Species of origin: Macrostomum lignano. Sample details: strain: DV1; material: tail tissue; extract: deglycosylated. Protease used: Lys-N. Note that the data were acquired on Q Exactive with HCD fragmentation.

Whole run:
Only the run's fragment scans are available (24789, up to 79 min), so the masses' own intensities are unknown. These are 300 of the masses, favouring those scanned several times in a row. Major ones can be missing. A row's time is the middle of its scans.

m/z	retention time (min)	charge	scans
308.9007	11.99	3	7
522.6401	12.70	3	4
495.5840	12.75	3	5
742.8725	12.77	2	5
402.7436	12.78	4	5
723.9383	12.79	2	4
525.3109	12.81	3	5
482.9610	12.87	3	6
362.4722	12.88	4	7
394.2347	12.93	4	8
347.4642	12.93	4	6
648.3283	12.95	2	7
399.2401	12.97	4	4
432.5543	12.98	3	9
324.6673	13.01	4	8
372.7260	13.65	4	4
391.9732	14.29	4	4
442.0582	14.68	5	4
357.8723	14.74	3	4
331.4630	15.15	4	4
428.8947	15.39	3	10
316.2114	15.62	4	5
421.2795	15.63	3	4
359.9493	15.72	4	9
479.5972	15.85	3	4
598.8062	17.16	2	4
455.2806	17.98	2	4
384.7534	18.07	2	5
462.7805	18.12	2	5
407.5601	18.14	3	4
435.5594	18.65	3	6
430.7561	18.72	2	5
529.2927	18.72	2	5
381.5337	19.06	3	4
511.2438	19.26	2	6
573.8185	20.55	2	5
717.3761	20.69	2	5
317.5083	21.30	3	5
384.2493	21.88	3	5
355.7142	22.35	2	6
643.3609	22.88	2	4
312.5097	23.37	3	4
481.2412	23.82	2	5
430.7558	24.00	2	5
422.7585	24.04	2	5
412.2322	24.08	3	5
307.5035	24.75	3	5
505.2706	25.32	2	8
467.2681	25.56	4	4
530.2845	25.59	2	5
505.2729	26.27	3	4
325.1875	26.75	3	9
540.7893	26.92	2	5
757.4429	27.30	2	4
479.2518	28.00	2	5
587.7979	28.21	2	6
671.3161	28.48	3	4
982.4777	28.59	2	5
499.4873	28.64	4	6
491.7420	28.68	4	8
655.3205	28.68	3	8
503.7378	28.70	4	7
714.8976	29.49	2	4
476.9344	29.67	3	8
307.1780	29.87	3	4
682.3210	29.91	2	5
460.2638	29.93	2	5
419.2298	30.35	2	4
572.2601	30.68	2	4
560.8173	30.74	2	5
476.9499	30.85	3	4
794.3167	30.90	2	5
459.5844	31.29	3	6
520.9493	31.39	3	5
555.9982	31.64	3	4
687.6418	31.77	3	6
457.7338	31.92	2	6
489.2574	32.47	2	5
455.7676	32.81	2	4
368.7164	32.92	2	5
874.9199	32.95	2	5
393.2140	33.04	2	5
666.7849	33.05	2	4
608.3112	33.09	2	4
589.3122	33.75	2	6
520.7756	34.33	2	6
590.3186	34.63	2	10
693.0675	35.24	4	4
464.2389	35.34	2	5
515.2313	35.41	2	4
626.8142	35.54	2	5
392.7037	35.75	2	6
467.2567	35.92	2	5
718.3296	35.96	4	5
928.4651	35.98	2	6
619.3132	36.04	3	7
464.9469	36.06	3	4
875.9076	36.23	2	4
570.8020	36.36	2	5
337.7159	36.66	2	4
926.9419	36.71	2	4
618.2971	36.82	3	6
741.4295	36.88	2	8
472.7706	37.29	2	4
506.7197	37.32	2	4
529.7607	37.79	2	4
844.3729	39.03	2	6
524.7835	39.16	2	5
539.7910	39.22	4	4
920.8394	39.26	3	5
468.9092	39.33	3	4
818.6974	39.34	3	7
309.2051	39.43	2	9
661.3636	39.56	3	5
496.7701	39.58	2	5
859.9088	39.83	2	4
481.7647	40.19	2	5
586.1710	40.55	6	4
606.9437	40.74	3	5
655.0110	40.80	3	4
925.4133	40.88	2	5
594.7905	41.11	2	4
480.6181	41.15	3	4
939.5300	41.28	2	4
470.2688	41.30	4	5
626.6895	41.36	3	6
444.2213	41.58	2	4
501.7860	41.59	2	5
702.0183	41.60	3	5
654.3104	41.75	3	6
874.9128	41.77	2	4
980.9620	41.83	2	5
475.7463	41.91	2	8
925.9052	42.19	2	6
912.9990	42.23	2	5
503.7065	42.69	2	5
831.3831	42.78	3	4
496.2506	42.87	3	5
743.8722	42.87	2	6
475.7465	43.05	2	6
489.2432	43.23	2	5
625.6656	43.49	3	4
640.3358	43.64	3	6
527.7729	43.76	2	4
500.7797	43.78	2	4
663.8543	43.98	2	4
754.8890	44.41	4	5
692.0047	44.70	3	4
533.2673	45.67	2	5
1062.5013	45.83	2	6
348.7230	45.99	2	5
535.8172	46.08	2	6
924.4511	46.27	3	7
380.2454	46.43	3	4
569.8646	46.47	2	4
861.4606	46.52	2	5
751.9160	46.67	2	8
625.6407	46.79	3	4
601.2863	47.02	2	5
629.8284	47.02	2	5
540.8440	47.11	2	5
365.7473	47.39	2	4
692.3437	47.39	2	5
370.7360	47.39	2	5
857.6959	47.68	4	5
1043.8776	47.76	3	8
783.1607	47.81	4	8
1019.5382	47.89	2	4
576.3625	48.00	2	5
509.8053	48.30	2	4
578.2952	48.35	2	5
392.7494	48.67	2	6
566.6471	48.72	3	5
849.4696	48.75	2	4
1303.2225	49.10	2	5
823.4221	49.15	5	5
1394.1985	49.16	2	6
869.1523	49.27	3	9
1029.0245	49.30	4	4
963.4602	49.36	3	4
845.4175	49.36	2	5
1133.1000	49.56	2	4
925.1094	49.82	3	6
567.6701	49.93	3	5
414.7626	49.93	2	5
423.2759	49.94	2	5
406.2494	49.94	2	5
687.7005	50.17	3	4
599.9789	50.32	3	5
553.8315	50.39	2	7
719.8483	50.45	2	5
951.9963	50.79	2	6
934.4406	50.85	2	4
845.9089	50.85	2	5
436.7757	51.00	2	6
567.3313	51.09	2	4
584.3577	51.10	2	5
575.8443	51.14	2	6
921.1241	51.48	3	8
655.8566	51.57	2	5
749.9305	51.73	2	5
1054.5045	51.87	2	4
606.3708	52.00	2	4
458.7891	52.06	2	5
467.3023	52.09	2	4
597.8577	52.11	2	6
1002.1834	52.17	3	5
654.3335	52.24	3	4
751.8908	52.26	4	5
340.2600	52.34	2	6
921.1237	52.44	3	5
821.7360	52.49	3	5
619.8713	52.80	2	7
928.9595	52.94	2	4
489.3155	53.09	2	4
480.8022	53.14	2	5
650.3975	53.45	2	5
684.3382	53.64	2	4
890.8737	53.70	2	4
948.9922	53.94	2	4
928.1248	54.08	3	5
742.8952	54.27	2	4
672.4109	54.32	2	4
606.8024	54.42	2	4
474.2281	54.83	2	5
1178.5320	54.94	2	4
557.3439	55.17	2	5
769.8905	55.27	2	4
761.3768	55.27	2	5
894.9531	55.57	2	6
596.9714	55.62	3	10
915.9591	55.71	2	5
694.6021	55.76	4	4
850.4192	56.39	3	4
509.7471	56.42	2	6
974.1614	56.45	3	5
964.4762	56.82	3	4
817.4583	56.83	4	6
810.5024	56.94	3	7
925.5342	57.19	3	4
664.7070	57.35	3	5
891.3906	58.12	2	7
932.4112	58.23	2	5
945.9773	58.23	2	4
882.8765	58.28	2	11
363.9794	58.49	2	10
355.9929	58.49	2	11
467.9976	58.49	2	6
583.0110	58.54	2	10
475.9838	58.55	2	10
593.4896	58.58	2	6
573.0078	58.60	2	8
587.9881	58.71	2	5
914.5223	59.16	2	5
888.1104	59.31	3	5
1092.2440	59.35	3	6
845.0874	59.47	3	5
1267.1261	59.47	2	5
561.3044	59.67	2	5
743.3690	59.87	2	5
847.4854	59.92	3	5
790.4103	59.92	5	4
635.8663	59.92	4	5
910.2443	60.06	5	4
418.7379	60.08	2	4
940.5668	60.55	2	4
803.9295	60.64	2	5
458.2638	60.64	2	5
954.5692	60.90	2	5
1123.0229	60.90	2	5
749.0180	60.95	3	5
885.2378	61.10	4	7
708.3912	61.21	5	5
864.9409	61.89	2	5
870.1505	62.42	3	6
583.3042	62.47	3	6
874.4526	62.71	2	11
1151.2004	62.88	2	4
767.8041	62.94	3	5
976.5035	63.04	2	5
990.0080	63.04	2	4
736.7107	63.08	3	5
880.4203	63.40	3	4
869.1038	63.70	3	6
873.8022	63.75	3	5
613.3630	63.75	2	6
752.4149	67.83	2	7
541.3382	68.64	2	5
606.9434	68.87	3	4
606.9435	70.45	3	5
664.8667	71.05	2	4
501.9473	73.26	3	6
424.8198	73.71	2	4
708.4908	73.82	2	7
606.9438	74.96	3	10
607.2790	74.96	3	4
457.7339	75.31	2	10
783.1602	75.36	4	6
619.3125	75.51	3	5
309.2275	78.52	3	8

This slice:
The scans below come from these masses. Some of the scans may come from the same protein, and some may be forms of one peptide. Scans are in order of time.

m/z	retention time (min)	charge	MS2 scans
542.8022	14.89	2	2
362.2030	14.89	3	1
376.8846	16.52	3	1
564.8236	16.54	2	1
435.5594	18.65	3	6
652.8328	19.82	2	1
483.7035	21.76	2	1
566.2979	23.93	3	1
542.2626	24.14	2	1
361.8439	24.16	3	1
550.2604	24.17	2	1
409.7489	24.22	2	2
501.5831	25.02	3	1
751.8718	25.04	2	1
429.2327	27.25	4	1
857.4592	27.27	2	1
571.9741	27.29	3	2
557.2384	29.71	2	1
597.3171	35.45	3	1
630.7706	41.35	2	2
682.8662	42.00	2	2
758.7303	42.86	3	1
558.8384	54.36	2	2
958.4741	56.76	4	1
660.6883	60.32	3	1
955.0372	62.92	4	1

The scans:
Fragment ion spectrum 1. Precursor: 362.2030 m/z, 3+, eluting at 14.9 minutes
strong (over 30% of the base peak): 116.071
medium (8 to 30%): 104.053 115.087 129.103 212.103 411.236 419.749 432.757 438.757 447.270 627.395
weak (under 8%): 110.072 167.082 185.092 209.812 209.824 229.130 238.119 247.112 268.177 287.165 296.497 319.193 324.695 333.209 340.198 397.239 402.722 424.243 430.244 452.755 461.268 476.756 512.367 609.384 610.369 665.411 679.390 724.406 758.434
Proposed peptides:
#1 KRVKDPNMP, probability 0.99
Annotated peaks:
| m/z | ion |
|---|---|
| 104.05 | Imm-M |
| 116.07 | y1 |
| 212.10 | PN internal |
| 247.11 | y2 |
| 268.18 | b2-17 |
| 411.24 | b7-17^2+ |
| 419.75 | b7^2+ |
| 476.76 | b8-17^2+ |
| 512.37 | b4 |
| 609.38 | b5-18 |
| 610.37 | b5-17 |
| 627.40 | b5 |

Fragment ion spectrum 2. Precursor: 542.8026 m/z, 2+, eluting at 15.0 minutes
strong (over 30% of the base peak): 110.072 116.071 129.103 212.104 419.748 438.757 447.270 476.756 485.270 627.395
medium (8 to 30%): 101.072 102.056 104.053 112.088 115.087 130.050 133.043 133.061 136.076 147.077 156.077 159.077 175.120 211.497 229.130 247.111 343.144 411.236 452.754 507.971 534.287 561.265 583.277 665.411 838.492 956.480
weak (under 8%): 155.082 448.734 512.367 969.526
The same neutral mass as scan 1, at another charge and at about the same time. The peaks in common include that scan's b4, b5, b7^2+, y1 and y2.
Proposed peptides:
#1 KRVKDPNMP, probability 0.99
Annotated peaks:
| m/z | ion |
|---|---|
| 104.05 | Imm-M |
| 112.09 | Imm-R-17 |
| 116.07 | y1 |
| 247.11 | y2 |
| 343.14 | y3-18 |
| 411.24 | b7-17^2+ |
| 419.75 | b7^2+ |
| 476.76 | b8-17^2+ |
| 485.27 | b8^2+ |
| 512.37 | b4 |
| 534.29 | p-17^2+ |
| 627.40 | b5 |
| 838.49 | b7 |
| 969.53 | b8 |

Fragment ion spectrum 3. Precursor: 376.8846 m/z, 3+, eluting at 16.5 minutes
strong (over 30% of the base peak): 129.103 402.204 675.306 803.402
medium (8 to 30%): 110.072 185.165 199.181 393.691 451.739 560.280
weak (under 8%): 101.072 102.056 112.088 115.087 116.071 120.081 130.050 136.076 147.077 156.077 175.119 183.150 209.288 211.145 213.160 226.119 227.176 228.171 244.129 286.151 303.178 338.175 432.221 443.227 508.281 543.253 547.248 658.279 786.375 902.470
Proposed peptides:
#1 IIVKDQERQ, probability 0.99
Annotated peaks:
| m/z | ion |
|---|---|
| 101.07 | Imm-Q |
| 102.06 | Imm-E |
| 112.09 | Imm-R-17 |
| 130.05 | y1-17 |
| 147.08 | y1 |
| 185.17 | IV-28 internal |
| 199.18 | a2 |
| 213.16 | IV internal |
| 227.18 | b2 |
| 228.17 | VK internal |
| 244.13 | KD internal |
| 286.15 | y2-17 |
| 303.18 | y2 |
| 393.69 | y6-17^2+ |
| 402.20 | y6^2+ |
| 432.22 | y3 |
| 443.23 | y7-17^2+ |
| 451.74 | y7^2+ |
| 508.28 | y8^2+ |
| 543.25 | y4-17 |
| 560.28 | y4 |
| 658.28 | y5-17 |
| 675.31 | y5 |
| 786.38 | y6-17 |
| 803.40 | y6 |
| 902.47 | y7 |

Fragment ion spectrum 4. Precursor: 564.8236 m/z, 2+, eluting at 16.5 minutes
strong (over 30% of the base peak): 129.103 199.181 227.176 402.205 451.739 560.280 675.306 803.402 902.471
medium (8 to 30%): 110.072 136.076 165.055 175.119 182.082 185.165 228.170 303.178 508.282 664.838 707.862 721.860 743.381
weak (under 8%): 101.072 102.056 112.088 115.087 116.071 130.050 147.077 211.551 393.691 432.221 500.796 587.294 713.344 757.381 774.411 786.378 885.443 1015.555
Same neutral mass as scan 3, in a different charge state and at about the same time. Shared peaks include that scan's y3, y4, y5, y6, y6^2+, y7, y7^2+ and y8^2+.
Proposed peptides:
#1 IIVKDQERQ, probability 0.99
Annotated peaks:
| m/z | ion |
|---|---|
| 101.07 | Imm-Q |
| 102.06 | Imm-E |
| 112.09 | Imm-R-17 |
| 130.05 | y1-17 |
| 147.08 | y1 |
| 199.18 | a2 |
| 227.18 | b2 |
| 228.17 | VK internal |
| 303.18 | y2 |
| 393.69 | y6-17^2+ |
| 402.21 | y6^2+ |
| 432.22 | y3 |
| 451.74 | y7^2+ |
| 508.28 | y8^2+ |
| 560.28 | y4 |
| 675.31 | y5 |
| 786.38 | y6-17 |
| 803.40 | y6 |
| 885.44 | y7-17 |
| 902.47 | y7 |
| 1015.56 | y8 |

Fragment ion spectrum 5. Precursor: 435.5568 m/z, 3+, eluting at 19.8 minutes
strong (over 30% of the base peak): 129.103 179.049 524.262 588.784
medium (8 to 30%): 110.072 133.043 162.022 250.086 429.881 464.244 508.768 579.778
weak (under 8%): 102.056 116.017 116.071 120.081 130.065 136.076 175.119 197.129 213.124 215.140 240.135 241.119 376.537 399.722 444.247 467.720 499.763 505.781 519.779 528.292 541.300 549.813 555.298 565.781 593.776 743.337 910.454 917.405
Proposed peptides:
#1 KELGRRWEAC[+57.0215], probability 0.98
Annotated peaks:
| m/z | ion |
|---|---|
| 102.06 | Imm-E |
| 133.04 | Imm-C(cam) |
| 179.05 | y1 |
| 240.14 | b2-18 |
| 241.12 | b2-17 |
| 250.09 | y2 |
| 429.88 | p-17^3+ |
| 467.72 | y7^2+ |
| 519.78 | b8-17^2+ |
| 524.26 | y8^2+ |
| 528.29 | b8^2+ |
| 555.30 | b9-17^2+ |
| 579.78 | y9-18^2+ |
| 588.78 | y9^2+ |
| 917.41 | y7-17 |

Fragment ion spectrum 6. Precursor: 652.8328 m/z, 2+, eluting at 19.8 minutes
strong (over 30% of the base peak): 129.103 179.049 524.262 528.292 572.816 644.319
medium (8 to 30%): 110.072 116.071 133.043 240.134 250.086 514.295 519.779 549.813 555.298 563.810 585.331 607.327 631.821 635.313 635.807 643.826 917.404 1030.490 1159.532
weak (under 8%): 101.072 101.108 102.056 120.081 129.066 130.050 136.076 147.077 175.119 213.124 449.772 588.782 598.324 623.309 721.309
Same neutral mass as scan 5, in a different charge state and at about the same time. Recurring here: scan 5's b8^2+, y1, y2, y8^2+ and y9^2+.
Proposed peptides:
#1 KELGRRWEAC[+57.0215], probability 0.95
Annotated peaks:
| m/z | ion |
|---|---|
| 101.11 | a1 |
| 102.06 | Imm-E |
| 133.04 | Imm-C(cam) |
| 179.05 | y1 |
| 240.13 | b2-18 |
| 250.09 | y2 |
| 519.78 | b8-17^2+ |
| 524.26 | y8^2+ |
| 528.29 | b8^2+ |
| 555.30 | b9-17^2+ |
| 563.81 | b9^2+ |
| 588.78 | y9^2+ |
| 643.83 | p-18^2+ |
| 644.32 | p-17^2+ |
| 721.31 | y5 |
| 917.40 | y7-17 |
| 1030.49 | y8-17 |
| 1159.53 | y9-17 |

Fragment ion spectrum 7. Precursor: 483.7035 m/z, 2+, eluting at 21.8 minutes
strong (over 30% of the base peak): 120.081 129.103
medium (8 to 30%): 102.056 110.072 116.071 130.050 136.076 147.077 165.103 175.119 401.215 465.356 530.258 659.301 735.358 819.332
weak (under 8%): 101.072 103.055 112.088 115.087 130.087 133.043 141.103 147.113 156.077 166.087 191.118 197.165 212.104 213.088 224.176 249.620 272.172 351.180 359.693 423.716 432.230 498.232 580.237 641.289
Proposed peptides:
#1 FC[+57.0215]EEERP, probability 0.99
Annotated peaks:
| m/z | ion |
|---|---|
| 102.06 | Imm-E |
| 112.09 | Imm-R-17 |
| 116.07 | y1 |
| 120.08 | Imm-F |
| 133.04 | Imm-C(cam) |
| 272.17 | y2 |
| 401.22 | y3 |
| 530.26 | y4 |
| 641.29 | y5-18 |
| 659.30 | y5 |
| 819.33 | y6 |

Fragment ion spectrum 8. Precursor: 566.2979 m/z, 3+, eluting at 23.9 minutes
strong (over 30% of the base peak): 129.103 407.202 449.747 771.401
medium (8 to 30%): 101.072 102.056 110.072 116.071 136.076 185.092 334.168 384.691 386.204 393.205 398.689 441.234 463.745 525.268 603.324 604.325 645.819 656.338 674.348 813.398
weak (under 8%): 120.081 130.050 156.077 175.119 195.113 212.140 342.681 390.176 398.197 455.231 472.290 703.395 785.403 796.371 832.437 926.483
Proposed peptides:
#1 KNRGNNEIPSDRSLP, probability 0.90
Annotated peaks:
| m/z | ion |
|---|---|
| 102.06 | Imm-E |
| 116.07 | y1 |
| 185.09 | PS internal |
| 334.17 | b6-17^2+ |
| 342.68 | b6^2+ |
| 386.20 | y7^2+ |
| 398.20 | b7-18^2+ |
| 398.69 | b7-17^2+ |
| 407.20 | b7^2+ |
| 455.23 | b8-17^2+ |
| 463.75 | b8^2+ |
| 472.29 | y4 |
| 656.34 | y6-18 |
| 674.35 | y6 |
| 771.40 | y7 |
| 785.40 | a7 |
| 796.37 | b7-17 |
| 813.40 | b7 |
| 926.48 | b8 |

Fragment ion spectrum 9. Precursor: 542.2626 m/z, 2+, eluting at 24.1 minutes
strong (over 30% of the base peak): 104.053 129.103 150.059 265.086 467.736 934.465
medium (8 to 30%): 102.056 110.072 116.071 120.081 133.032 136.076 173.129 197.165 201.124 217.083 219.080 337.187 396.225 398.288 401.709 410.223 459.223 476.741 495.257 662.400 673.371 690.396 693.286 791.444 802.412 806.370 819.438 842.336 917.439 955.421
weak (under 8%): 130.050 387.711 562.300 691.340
Proposed peptides:
#1 KLRYEEDM, probability 0.99
Annotated peaks:
| m/z | ion |
|---|---|
| 102.06 | Imm-E |
| 104.05 | Imm-M |
| 136.08 | Imm-Y |
| 150.06 | y1 |
| 265.09 | y2 |
| 337.19 | b5-17^2+ |
| 398.29 | b3 |
| 401.71 | b6-17^2+ |
| 410.22 | b6^2+ |
| 459.22 | b7-17^2+ |
| 467.74 | b7^2+ |
| 562.30 | LRYE internal |
| 662.40 | a5 |
| 673.37 | b5-17 |
| 690.40 | b5 |
| 791.44 | a6 |
| 802.41 | b6-17 |
| 819.44 | b6 |
| 842.34 | y6 |
| 917.44 | b7-17 |
| 934.47 | b7 |
| 955.42 | y7 |

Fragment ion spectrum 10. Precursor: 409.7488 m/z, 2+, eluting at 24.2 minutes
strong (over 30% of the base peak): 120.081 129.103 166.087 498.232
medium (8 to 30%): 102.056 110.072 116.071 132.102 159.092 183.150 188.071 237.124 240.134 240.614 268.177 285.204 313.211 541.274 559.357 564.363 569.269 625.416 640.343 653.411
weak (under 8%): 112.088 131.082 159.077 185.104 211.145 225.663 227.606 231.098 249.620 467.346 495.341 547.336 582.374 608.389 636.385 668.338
Proposed peptides:
#1 KRPLSAF, probability 0.98
Annotated peaks:
| m/z | ion |
|---|---|
| 112.09 | Imm-R-17 |
| 120.08 | Imm-F |
| 131.08 | SA-28 internal |
| 159.08 | SA internal |
| 166.09 | y1 |
| 183.15 | PL-28 internal |
| 211.15 | PL internal |
| 237.12 | y2 |
| 268.18 | b2-17 |
| 285.20 | b2 |
| 467.35 | a4 |
| 495.34 | b4 |
| 564.36 | b5-18 |
| 582.37 | b5 |
| 625.42 | a6 |
| 636.39 | b6-17 |
| 653.41 | b6 |

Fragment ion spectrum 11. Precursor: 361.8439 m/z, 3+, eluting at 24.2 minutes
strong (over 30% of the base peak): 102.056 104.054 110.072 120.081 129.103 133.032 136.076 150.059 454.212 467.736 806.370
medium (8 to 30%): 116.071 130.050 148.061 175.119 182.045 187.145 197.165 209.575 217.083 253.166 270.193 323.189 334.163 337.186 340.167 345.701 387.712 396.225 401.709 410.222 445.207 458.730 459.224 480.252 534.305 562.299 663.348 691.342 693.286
The same neutral mass as scan 9, at another charge and at about the same time. Shared peaks include that scan's b6^2+, b7^2+ and y1.
Proposed peptides:
#1 KLRYEEDM, probability 0.90
Annotated peaks:
| m/z | ion |
|---|---|
| 102.06 | Imm-E |
| 104.05 | Imm-M |
| 136.08 | Imm-Y |
| 150.06 | y1 |
| 337.19 | b5-17^2+ |
| 345.70 | b5^2+ |
| 401.71 | b6-17^2+ |
| 410.22 | b6^2+ |
| 458.73 | b7-18^2+ |
| 459.22 | b7-17^2+ |
| 467.74 | b7^2+ |
| 562.30 | LRYE internal |

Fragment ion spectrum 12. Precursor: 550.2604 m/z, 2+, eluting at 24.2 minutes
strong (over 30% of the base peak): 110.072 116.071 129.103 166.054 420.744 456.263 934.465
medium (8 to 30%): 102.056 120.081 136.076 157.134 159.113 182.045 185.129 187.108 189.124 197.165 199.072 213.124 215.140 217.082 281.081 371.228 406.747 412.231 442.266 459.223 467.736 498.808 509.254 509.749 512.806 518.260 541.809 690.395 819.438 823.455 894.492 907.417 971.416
Relative to scan 9, this peptide measures about 16.00 Da heavier. The peaks in common include scan 9's b5, b6, b7 and b7^2+. Shifted by that mass: scan 9's y1 to 166.05, y2 to 281.08, y7 to 971.42.
Proposed peptides:
#1 KLRYEEDM[+15.9949], probability 0.98
Annotated peaks:
| m/z | ion |
|---|---|
| 102.06 | Imm-E |
| 136.08 | Imm-Y |
| 166.05 | y1 |
| 217.08 | y2-64 |
| 281.08 | y2 |
| 459.22 | b7-17^2+ |
| 467.74 | b7^2+ |
| 518.26 | p-64^2+ |
| 690.40 | b5 |
| 819.44 | b6 |
| 907.42 | y7-64 |
| 934.47 | b7 |
| 971.42 | y7 |

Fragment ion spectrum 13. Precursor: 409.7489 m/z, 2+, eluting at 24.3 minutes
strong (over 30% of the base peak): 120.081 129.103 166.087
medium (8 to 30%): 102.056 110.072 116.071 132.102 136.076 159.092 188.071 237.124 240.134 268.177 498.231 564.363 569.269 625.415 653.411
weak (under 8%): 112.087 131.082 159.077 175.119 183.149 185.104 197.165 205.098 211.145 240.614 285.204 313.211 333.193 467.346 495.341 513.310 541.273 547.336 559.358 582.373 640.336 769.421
Same precursor as scan 10 and at about the same time. Shared peaks include that scan's b2, b4, b5, b6, y1 and y2.
Proposed peptides:
#1 KRPLSAF, probability 0.98
Annotated peaks:
| m/z | ion |
|---|---|
| 112.09 | Imm-R-17 |
| 120.08 | Imm-F |
| 166.09 | y1 |
| 237.12 | y2 |
| 268.18 | b2-17 |
| 285.20 | b2 |
| 467.35 | a4 |
| 495.34 | b4 |
| 564.36 | b5-18 |
| 582.37 | b5 |
| 625.42 | a6 |
| 653.41 | b6 |

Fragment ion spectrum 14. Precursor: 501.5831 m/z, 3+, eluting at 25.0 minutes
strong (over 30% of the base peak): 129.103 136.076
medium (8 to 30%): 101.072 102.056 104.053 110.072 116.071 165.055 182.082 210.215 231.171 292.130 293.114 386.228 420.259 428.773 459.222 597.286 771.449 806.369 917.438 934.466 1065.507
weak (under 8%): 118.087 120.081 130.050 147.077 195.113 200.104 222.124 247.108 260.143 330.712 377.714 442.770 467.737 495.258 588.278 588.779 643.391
Proposed peptides:
#1 KLRYEEDMKQY, probability 0.90
Annotated peaks:
| m/z | ion |
|---|---|
| 101.07 | Imm-Q |
| 102.06 | Imm-E |
| 104.05 | Imm-M |
| 136.08 | Imm-Y |
| 182.08 | y1 |
| 292.13 | y2-18 |
| 293.11 | y2-17 |
| 459.22 | b7-17^2+ |
| 467.74 | b7^2+ |
| 588.78 | b9-17^2+ |
| 917.44 | b7-17 |
| 934.47 | b7 |
| 1065.51 | b8 |

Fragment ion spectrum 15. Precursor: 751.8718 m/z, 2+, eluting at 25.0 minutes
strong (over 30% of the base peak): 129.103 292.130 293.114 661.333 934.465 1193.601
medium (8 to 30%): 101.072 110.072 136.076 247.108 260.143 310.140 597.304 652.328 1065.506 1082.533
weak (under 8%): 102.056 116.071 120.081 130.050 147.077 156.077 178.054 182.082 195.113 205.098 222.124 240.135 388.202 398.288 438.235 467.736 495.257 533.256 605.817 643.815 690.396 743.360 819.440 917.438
The same neutral mass as scan 14, at another charge and at about the same time. The peaks in common include scan 14's b7, b7^2+, b8 and y1.
Proposed peptides:
#1 KLRYEEDMKQY, probability 0.99
Annotated peaks:
| m/z | ion |
|---|---|
| 101.07 | Imm-Q |
| 102.06 | Imm-E |
| 136.08 | Imm-Y |
| 182.08 | y1 |
| 260.14 | MK internal |
| 292.13 | y2-18 |
| 293.11 | y2-17 |
| 310.14 | y2 |
| 388.20 | MKQ internal |
| 398.29 | b3 |
| 438.24 | y3 |
| 467.74 | b7^2+ |
| 533.26 | b8^2+ |
| 597.30 | b9^2+ |
| 652.33 | b10-18^2+ |
| 661.33 | b10^2+ |
| 690.40 | b5 |
| 743.36 | p-17^2+ |
| 819.44 | b6 |
| 917.44 | b7-17 |
| 934.47 | b7 |
| 1065.51 | b8 |
| 1193.60 | b9 |

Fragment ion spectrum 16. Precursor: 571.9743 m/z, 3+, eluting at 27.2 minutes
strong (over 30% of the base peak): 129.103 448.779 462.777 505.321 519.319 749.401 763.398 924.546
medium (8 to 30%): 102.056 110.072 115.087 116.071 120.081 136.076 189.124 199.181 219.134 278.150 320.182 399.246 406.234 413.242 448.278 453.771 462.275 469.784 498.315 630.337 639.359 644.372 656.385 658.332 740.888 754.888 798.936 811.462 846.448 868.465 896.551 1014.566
Proposed peptides:
#1 KVRASNPDWRVSEVA, probability 0.60
#2 none of these, probability 0.40
Annotated peaks:
| m/z | ion |
|---|---|
| 102.06 | Imm-E |
| 189.12 | y2 |
| 320.18 | b6-17^2+ |
| 639.36 | b6-17 |
| 656.39 | b6 |
| 754.89 | b13-17^2+ |
| 763.40 | b13^2+ |
| 846.45 | y7 |
| 868.47 | b8 |

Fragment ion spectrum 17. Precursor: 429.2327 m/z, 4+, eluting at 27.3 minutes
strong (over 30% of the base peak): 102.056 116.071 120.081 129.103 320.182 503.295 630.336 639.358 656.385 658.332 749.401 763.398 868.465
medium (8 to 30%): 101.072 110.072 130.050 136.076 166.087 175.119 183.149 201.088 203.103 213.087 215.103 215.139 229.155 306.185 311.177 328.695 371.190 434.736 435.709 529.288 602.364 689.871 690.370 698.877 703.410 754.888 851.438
Proposed peptides:
#1 KVRASNPDWRVSEVA, probability 0.90
Annotated peaks:
| m/z | ion |
|---|---|
| 102.06 | Imm-E |
| 320.18 | b6-17^2+ |
| 328.70 | b6^2+ |
| 434.74 | b8^2+ |
| 529.29 | WRVS internal |
| 639.36 | b6-17 |
| 656.39 | b6 |
| 689.87 | b12-18^2+ |
| 690.37 | b12-17^2+ |
| 698.88 | b12^2+ |
| 754.89 | b13-17^2+ |
| 763.40 | b13^2+ |
| 851.44 | b8-17 |
| 868.47 | b8 |

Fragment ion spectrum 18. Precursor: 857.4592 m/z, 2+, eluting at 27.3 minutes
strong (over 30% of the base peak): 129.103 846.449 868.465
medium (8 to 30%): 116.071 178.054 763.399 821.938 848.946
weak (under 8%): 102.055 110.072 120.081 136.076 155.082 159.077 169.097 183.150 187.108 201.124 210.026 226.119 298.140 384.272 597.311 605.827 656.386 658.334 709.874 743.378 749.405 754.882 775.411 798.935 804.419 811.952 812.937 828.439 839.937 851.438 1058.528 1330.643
Same neutral mass as scan 17, at another charge and at about the same time. Recurring here: scan 17's b6, b8 and b13^2+.
Proposed peptides:
#1 KVRASNPDWRVSEVA, probability 0.90
Annotated peaks:
| m/z | ion |
|---|---|
| 102.06 | Imm-E |
| 159.08 | AS internal |
| 169.10 | VS-18 internal |
| 187.11 | VS internal |
| 384.27 | b3 |
| 597.31 | b10-17^2+ |
| 605.83 | b10^2+ |
| 656.39 | b6 |
| 754.88 | b13-17^2+ |
| 763.40 | b13^2+ |
| 804.42 | b14-17^2+ |
| 812.94 | b14^2+ |
| 828.44 | y7-18 |
| 846.45 | y7 |
| 848.95 | p-17^2+ |
| 851.44 | b8-17 |
| 868.47 | b8 |
| 1058.53 | y9 |
| 1330.64 | y12 |

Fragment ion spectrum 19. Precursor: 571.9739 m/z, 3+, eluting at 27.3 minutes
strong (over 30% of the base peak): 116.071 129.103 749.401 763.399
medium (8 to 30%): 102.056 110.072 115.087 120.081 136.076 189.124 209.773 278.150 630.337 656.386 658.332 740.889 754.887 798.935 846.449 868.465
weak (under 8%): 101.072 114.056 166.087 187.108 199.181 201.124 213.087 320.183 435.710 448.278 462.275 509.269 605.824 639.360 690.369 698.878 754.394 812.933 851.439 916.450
Same neutral mass as scan 17, in a different charge state and at about the same time. Recurring here: that scan's b6, b8, b12^2+ and b13^2+.
Proposed peptides:
#1 KVRASNPDWRVSEVA, probability 0.90
Annotated peaks:
| m/z | ion |
|---|---|
| 102.06 | Imm-E |
| 187.11 | VS internal |
| 189.12 | y2 |
| 213.09 | PD internal |
| 320.18 | b6-17^2+ |
| 605.82 | b10^2+ |
| 639.36 | b6-17 |
| 656.39 | b6 |
| 690.37 | b12-17^2+ |
| 698.88 | b12^2+ |
| 754.39 | b13-18^2+ |
| 754.89 | b13-17^2+ |
| 763.40 | b13^2+ |
| 812.93 | b14^2+ |
| 846.45 | y7 |
| 851.44 | b8-17 |
| 868.47 | b8 |

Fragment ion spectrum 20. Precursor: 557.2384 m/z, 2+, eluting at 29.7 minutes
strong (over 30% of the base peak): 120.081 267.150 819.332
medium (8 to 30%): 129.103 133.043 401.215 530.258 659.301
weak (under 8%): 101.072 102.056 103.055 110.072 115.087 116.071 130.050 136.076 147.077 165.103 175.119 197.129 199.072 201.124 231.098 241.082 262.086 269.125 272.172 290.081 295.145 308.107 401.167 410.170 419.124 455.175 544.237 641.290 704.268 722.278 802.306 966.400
Relative to scan 7, the neutral mass is about 147.07 Da heavier. Recurring here: that scan's y1, y2, y3, y4, y5 and y6.
Proposed peptides:
#1 FFC[+57.0215]EEERP, probability 0.99
Annotated peaks:
| m/z | ion |
|---|---|
| 102.06 | Imm-E |
| 116.07 | y1 |
| 120.08 | Imm-F |
| 133.04 | Imm-C(cam) |
| 262.09 | C[+57.0215]E-28 internal |
| 267.15 | a2 |
| 272.17 | y2 |
| 290.08 | C[+57.0215]E internal |
| 295.15 | b2 |
| 308.11 | FC[+57.0215] internal |
| 401.17 | y6-18^2+ |
| 401.22 | y3 |
| 410.17 | y6^2+ |
| 419.12 | C[+57.0215]EE internal |
| 455.18 | b3 |
| 530.26 | y4 |
| 544.24 | EEER internal |
| 641.29 | y5-18 |
| 659.30 | y5 |
| 802.31 | y6-17 |
| 819.33 | y6 |
| 966.40 | y7 |

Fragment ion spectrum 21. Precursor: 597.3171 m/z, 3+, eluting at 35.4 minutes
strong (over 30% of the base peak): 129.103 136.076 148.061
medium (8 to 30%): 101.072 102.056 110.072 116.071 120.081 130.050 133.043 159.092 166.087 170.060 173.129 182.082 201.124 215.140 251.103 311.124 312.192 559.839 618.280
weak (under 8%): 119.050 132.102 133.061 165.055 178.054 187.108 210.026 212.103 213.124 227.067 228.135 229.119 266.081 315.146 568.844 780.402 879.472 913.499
Proposed peptides:
#1 KTKHSLLVQTVEDYE, probability 0.60
#2 none of these, probability 0.40
Annotated peaks:
| m/z | ion |
|---|---|
| 101.07 | Imm-Q |
| 102.06 | Imm-E |
| 110.07 | Imm-H |
| 130.05 | y1-18 |
| 136.08 | Imm-Y |
| 148.06 | y1 |
| 173.13 | SL-28 internal |
| 201.12 | SL internal |
| 213.12 | b2-17 |
| 228.14 | VQ internal |
| 229.12 | VE internal |
| 311.12 | y2 |
| 559.84 | b10-18^2+ |
| 568.84 | b10^2+ |

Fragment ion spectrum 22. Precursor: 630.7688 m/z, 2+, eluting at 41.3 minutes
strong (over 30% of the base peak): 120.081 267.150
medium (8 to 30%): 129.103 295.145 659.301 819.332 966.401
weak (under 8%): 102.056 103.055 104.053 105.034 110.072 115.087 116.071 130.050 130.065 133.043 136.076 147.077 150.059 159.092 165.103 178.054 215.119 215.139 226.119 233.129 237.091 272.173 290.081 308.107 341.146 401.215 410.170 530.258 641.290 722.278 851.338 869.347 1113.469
Relative to scan 20, the neutral mass is about 147.06 Da heavier. Shared peaks include scan 20's y1, y2, y3, y4, y5, y6, y6^2+ and y7.
Proposed peptides:
#1 FFFC[+57.0215]EEERP, probability 0.90
Annotated peaks:
| m/z | ion |
|---|---|
| 102.06 | Imm-E |
| 116.07 | y1 |
| 120.08 | Imm-F |
| 133.04 | Imm-C(cam) |
| 267.15 | a2 |
| 272.17 | y2 |
| 290.08 | C[+57.0215]E internal |
| 295.15 | b2 |
| 308.11 | FC[+57.0215] internal |
| 401.22 | y3 |
| 410.17 | y6^2+ |
| 530.26 | y4 |
| 641.29 | y5-18 |
| 659.30 | y5 |
| 819.33 | y6 |
| 966.40 | y7 |
| 1113.47 | y8 |

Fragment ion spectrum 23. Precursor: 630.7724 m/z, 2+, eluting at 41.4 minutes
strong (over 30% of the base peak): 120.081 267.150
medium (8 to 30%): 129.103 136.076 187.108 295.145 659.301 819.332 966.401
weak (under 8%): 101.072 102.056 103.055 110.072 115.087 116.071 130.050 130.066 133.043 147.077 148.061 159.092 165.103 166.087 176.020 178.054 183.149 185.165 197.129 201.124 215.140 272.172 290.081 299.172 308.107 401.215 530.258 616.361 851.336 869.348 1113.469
The same precursor as scan 22 and at about the same time. The peaks in common include scan 22's y1, y2, y3, y4, y5, y6, y7 and y8.
Proposed peptides:
#1 FFFC[+57.0215]EEERP, probability 0.99
Annotated peaks:
| m/z | ion |
|---|---|
| 102.06 | Imm-E |
| 116.07 | y1 |
| 120.08 | Imm-F |
| 133.04 | Imm-C(cam) |
| 267.15 | a2 |
| 272.17 | y2 |
| 290.08 | C[+57.0215]E internal |
| 295.15 | b2 |
| 308.11 | FC[+57.0215] internal |
| 401.22 | y3 |
| 530.26 | y4 |
| 659.30 | y5 |
| 819.33 | y6 |
| 966.40 | y7 |
| 1113.47 | y8 |

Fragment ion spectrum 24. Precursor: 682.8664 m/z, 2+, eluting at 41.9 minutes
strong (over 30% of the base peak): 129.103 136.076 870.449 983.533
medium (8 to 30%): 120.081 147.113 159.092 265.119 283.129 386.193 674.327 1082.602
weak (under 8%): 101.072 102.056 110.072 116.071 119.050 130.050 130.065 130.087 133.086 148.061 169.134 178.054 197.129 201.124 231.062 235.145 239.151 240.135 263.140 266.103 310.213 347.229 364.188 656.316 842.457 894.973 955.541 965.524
Proposed peptides:
#1 KGWSGSAPVLVYT, probability 0.90
Annotated peaks:
| m/z | ion |
|---|---|
| 102.06 | y1-18 |
| 136.08 | Imm-Y |
| 159.09 | Imm-W |
| 169.13 | PV-28 internal |
| 197.13 | PV internal |
| 235.15 | VY-28 internal |
| 263.14 | VY internal |
| 265.12 | y2-18 |
| 283.13 | y2 |
| 310.21 | PVL internal |
| 364.19 | y3-18 |
| 386.19 | b8^2+ |
| 656.32 | b7-18 |
| 674.33 | b7 |
| 842.46 | a9 |
| 870.45 | b9 |
| 955.54 | a10 |
| 965.52 | b10-18 |
| 983.53 | b10 |
| 1082.60 | b11 |

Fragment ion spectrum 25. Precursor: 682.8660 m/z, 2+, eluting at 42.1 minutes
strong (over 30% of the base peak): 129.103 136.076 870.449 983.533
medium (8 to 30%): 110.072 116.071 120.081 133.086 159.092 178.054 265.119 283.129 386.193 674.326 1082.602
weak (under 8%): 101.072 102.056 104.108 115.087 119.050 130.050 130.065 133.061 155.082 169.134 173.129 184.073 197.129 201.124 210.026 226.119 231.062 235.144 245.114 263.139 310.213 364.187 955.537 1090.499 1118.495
Same precursor as scan 24 and at about the same time. Shared peaks include scan 24's b7, b8^2+, b9, b10, b11 and y2.
Proposed peptides:
#1 KGWSGSAPVLVYT, probability 0.90
Annotated peaks:
| m/z | ion |
|---|---|
| 102.06 | y1-18 |
| 136.08 | Imm-Y |
| 159.09 | Imm-W |
| 169.13 | PV-28 internal |
| 197.13 | PV internal |
| 235.14 | VY-28 internal |
| 263.14 | VY internal |
| 265.12 | y2-18 |
| 283.13 | y2 |
| 310.21 | PVL internal |
| 364.19 | y3-18 |
| 386.19 | b8^2+ |
| 674.33 | b7 |
| 870.45 | b9 |
| 955.54 | a10 |
| 983.53 | b10 |
| 1082.60 | b11 |

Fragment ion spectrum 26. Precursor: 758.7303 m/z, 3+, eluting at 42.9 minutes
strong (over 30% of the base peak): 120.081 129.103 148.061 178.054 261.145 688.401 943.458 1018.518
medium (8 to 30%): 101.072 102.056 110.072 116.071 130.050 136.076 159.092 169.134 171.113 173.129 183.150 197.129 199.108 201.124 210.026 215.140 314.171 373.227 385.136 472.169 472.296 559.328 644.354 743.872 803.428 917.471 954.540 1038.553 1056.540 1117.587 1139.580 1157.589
Proposed peptides:
#1 KLMVSPDGDLTVTNDGRTILE, probability 0.99
Annotated peaks:
| m/z | ion |
|---|---|
| 102.06 | Imm-E |
| 130.05 | y1-18 |
| 148.06 | y1 |
| 173.13 | TV-28 internal |
| 197.13 | LT-18 internal |
| 201.12 | TV internal |
| 215.14 | LT internal |
| 261.15 | y2 |
| 373.23 | b3 |
| 385.14 | PDGD internal |
| 472.30 | b4 |
| 559.33 | b5 |
| 688.40 | y6 |
| 743.87 | y14-17^2+ |
| 803.43 | y7 |
| 917.47 | y8 |
| 943.46 | b9 |
| 1018.52 | y9 |
| 1056.54 | b10 |
| 1117.59 | y10 |
| 1139.58 | b11-18 |
| 1157.59 | b11 |

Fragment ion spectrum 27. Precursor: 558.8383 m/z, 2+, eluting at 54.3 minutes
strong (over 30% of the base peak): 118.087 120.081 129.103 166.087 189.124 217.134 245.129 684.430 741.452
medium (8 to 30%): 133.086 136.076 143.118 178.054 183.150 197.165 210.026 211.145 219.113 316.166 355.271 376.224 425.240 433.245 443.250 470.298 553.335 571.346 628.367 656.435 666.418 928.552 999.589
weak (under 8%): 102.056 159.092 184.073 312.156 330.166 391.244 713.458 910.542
Proposed peptides:
#1 KLLDTLPFAV, probability 0.99
Annotated peaks:
| m/z | ion |
|---|---|
| 118.09 | y1 |
| 120.08 | Imm-F |
| 183.15 | LP-28 internal |
| 189.12 | y2 |
| 211.15 | LP internal |
| 217.13 | PF-28 internal |
| 219.11 | FA internal |
| 245.13 | PF internal |
| 312.16 | LDT-18 internal |
| 316.17 | PFA internal |
| 330.17 | LDT internal |
| 355.27 | b3 |
| 391.24 | b7^2+ |
| 433.25 | y4 |
| 443.25 | LLDT internal |
| 470.30 | b4 |
| 553.34 | b5-18 |
| 571.35 | b5 |
| 656.44 | a6 |
| 666.42 | b6-18 |
| 684.43 | b6 |
| 910.54 | b8-18 |
| 928.55 | b8 |
| 999.59 | b9 |

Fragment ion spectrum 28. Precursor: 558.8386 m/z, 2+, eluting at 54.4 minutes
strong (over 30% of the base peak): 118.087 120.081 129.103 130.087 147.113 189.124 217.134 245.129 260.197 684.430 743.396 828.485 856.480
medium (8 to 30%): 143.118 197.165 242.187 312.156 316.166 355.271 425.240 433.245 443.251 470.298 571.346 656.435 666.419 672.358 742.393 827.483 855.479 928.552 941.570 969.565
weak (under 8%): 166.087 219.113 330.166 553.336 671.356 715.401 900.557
The same precursor as scan 27 and at about the same time. Recurring here: that scan's b3, b4, b5, b6, b8, y1, y2 and y4.
Proposed peptides:
#1 KLLDTLPFAV, probability 0.99
Annotated peaks:
| m/z | ion |
|---|---|
| 118.09 | y1 |
| 120.08 | Imm-F |
| 189.12 | y2 |
| 242.19 | b2 |
| 312.16 | LDT-18 internal |
| 316.17 | PFA internal |
| 330.17 | LDT internal |
| 355.27 | b3 |
| 433.25 | y4 |
| 443.25 | LLDT internal |
| 470.30 | b4 |
| 553.34 | b5-18 |
| 571.35 | b5 |
| 656.44 | a6 |
| 666.42 | b6-18 |
| 684.43 | b6 |
| 900.56 | a8 |
| 928.55 | b8 |

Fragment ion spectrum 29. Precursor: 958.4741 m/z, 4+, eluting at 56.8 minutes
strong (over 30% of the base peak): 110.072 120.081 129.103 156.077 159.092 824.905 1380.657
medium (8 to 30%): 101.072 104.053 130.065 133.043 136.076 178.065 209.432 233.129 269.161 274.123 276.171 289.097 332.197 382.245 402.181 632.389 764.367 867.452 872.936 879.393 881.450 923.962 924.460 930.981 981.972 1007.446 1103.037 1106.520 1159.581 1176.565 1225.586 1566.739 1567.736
Proposed peptides:
#1 KFEEMVDQVKATGANLVIC[+57.0215]QWGFDDEANHLLLH picked at isotope +3, probability 0.90
Annotated peaks:
| m/z | ion |
|---|---|
| 101.07 | Imm-Q |
| 104.05 | Imm-M |
| 110.07 | Imm-H |
| 120.08 | Imm-F |
| 133.04 | Imm-C(cam) |
| 156.08 | y1 |
| 159.09 | Imm-W |
| 269.16 | y2 |
| 274.12 | IC[+57.0215] internal |
| 276.17 | b2 |
| 289.10 | C[+57.0215]Q internal |
| 382.25 | y3 |
| 402.18 | IC[+57.0215]Q internal |
| 632.39 | y5 |
| 764.37 | b6 |
| 824.91 | b15^2+ |
| 872.94 | b16-17^2+ |
| 879.39 | b7 |
| 881.45 | b16^2+ |
| 930.98 | b17^2+ |
| 1007.45 | b8 |
| 1106.52 | b9 |
| 1176.57 | y10 |
| 1380.66 | y12 |
| 1566.74 | y13 |
| 1567.74 | y13 iso1 |

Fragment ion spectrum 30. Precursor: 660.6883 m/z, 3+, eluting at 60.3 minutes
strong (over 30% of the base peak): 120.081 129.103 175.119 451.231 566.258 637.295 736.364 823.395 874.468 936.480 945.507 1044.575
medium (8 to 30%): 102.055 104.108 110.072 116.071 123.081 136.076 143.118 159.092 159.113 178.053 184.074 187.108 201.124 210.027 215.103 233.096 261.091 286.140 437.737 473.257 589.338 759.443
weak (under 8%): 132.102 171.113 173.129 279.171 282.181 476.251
Proposed peptides:
#1 KFAEIAVDAVLSVADFER, probability 0.99
Annotated peaks:
| m/z | ion |
|---|---|
| 102.06 | Imm-E |
| 120.08 | Imm-F |
| 143.12 | AV-28 internal |
| 159.11 | SV-28 internal |
| 171.11 | AV internal |
| 173.13 | LS-28 internal |
| 175.12 | y1 |
| 187.11 | SV internal |
| 201.12 | LS internal |
| 215.10 | VD internal |
| 286.14 | AVD internal |
| 437.74 | b8^2+ |
| 451.23 | y3 |
| 473.26 | b9^2+ |
| 476.25 | b4 |
| 566.26 | y4 |
| 589.34 | b5 |
| 637.30 | y5 |
| 736.36 | y6 |
| 759.44 | b7 |
| 823.40 | y7 |
| 874.47 | b8 |
| 936.48 | y8 |
| 945.51 | b9 |
| 1044.58 | b10 |

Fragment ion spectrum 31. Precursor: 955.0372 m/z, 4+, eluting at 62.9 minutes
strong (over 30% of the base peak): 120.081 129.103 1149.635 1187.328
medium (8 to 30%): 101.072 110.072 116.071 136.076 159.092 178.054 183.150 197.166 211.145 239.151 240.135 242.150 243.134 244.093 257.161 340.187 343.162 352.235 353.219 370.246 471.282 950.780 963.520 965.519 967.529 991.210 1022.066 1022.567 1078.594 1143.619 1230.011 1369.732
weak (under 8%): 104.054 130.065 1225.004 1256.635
Proposed peptides:
#1 KQLPAVRWVGGPEIELIAIATGGRIVPRFEELTAE picked at isotope +1, probability 0.60
#2 none of these, probability 0.40
Annotated peaks:
| m/z | ion |
|---|---|
| 101.07 | Imm-Q |
| 120.08 | Imm-F |
| 159.09 | Imm-W |
| 183.15 | LP-28 internal |
| 211.15 | LP internal |
| 239.15 | b2-18 |
| 240.14 | b2-17 |
| 242.15 | QL internal |
| 243.13 | EI internal |
| 257.16 | b2 |
| 340.19 | PEI internal |
| 352.24 | b3-18 |
| 353.22 | b3-17 |
| 370.25 | b3 |
| 965.52 | y18^2+ |
| 1022.07 | y19^2+ |
| 1022.57 | y19^2+ iso1 |
| 1149.64 | y32^3+ |
| 1187.33 | y33^3+ |
| 1230.01 | y34^3+ |
| 1369.73 | y26^2+ |

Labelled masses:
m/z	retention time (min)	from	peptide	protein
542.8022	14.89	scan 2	KRVKDPNMP	G_PROTEIN_RECEP_F3_4 domain-containing protein (A0A1I8IAE5)
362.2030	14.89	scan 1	KRVKDPNMP	G_PROTEIN_RECEP_F3_4 domain-containing protein (A0A1I8IAE5)
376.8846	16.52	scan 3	IIVKDQERQ	T-complex protein 1 subunit epsilon (A0A1I8GG38)
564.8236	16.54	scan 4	IIVKDQERQ	T-complex protein 1 subunit epsilon (A0A1I8GG38)
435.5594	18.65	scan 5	KELGRRWEAC[+57.0215]	G_PROTEIN_RECEP_F3_4 domain-containing protein (A0A1I8IAE5)
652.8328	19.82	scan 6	KELGRRWEAC[+57.0215]	G_PROTEIN_RECEP_F3_4 domain-containing protein (A0A1I8IAE5)
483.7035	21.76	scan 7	FC[+57.0215]EEERP	G_PROTEIN_RECEP_F3_4 domain-containing protein (A0A1I8IAE5)
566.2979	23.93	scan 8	KNRGNNEIPSDRSLP	PKD_channel domain-containing protein (A0A1I8GLP2)
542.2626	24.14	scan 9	KLRYEEDM	G_PROTEIN_RECEP_F3_4 domain-containing protein (A0A1I8IAE5)
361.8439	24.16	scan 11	KLRYEEDM	G_PROTEIN_RECEP_F3_4 domain-containing protein (A0A1I8IAE5)
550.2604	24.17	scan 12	KLRYEEDM[+15.9949]	G_PROTEIN_RECEP_F3_4 domain-containing protein (A0A1I8IAE5)
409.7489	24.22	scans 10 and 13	KRPLSAF	G_PROTEIN_RECEP_F3_4 domain-containing protein (A0A1I8IAE5)
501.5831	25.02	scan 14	KLRYEEDMKQY	G_PROTEIN_RECEP_F3_4 domain-containing protein (A0A1I8IAE5)
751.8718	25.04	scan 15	KLRYEEDMKQY	G_PROTEIN_RECEP_F3_4 domain-containing protein (A0A1I8IAE5)
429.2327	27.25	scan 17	KVRASNPDWRVSEVA	G_PROTEIN_RECEP_F3_4 domain-containing protein (A0A1I8IAE5)
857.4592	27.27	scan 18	KVRASNPDWRVSEVA	G_PROTEIN_RECEP_F3_4 domain-containing protein (A0A1I8IAE5)
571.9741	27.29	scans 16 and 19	KVRASNPDWRVSEVA	G_PROTEIN_RECEP_F3_4 domain-containing protein (A0A1I8IAE5)
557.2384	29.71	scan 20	FFC[+57.0215]EEERP	G_PROTEIN_RECEP_F3_4 domain-containing protein (A0A1I8IAE5)
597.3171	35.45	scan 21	KTKHSLLVQTVEDYE (uncertain)	T-complex protein 1 subunit epsilon (A0A1I8GG38), if the peptide is right
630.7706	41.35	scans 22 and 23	FFFC[+57.0215]EEERP	G_PROTEIN_RECEP_F3_4 domain-containing protein (A0A1I8IAE5)
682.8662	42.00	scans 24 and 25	KGWSGSAPVLVYT	PKD_channel domain-containing protein (A0A1I8GLP2)
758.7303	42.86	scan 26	KLMVSPDGDLTVTNDGRTILE	T-complex protein 1 subunit epsilon (A0A1I8GG38)
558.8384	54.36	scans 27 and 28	KLLDTLPFAV	PKD_channel domain-containing protein (A0A1I8GLP2)
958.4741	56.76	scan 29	KFEEMVDQVKATGANLVIC[+57.0215]QWGFDDEANHLLLH picked at isotope +3	T-complex protein 1 subunit epsilon (A0A1I8GG38)
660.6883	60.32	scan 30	KFAEIAVDAVLSVADFER	T-complex protein 1 subunit epsilon (A0A1I8GG38)
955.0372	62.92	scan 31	KQLPAVRWVGGPEIELIAIATGGRIVPRFEELTAE picked at isotope +1 (uncertain)	T-complex protein 1 subunit epsilon (A0A1I8GG38), if the peptide is right

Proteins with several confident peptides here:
- Scans 1, 2, 5, 6, 7, 9, 10, 11, 12, 13, 14, 15, 17, 18, 19, 20, 22 and 23: 9 peptides of G_PROTEIN_RECEP_F3_4 domain-containing protein (A0A1I8IAE5). These scans cover residues 972-1021 and 1035-1045 of its 2950 residues. Scan 16 may belong here too.
- Scans 3, 4, 26, 29 and 30: 4 peptides of T-complex protein 1 subunit epsilon (A0A1I8GG38). These scans cover residues 22-30, 64-84, 189-206 and 289-321 of its 553 residues. Scans 21 and 31 may belong here too.
- Scans 8, 24, 25, 27 and 28: 3 peptides of PKD_channel domain-containing protein (A0A1I8GLP2). These scans cover residues 903-912, 1088-1102 and 1609-1621 of its 1631 residues.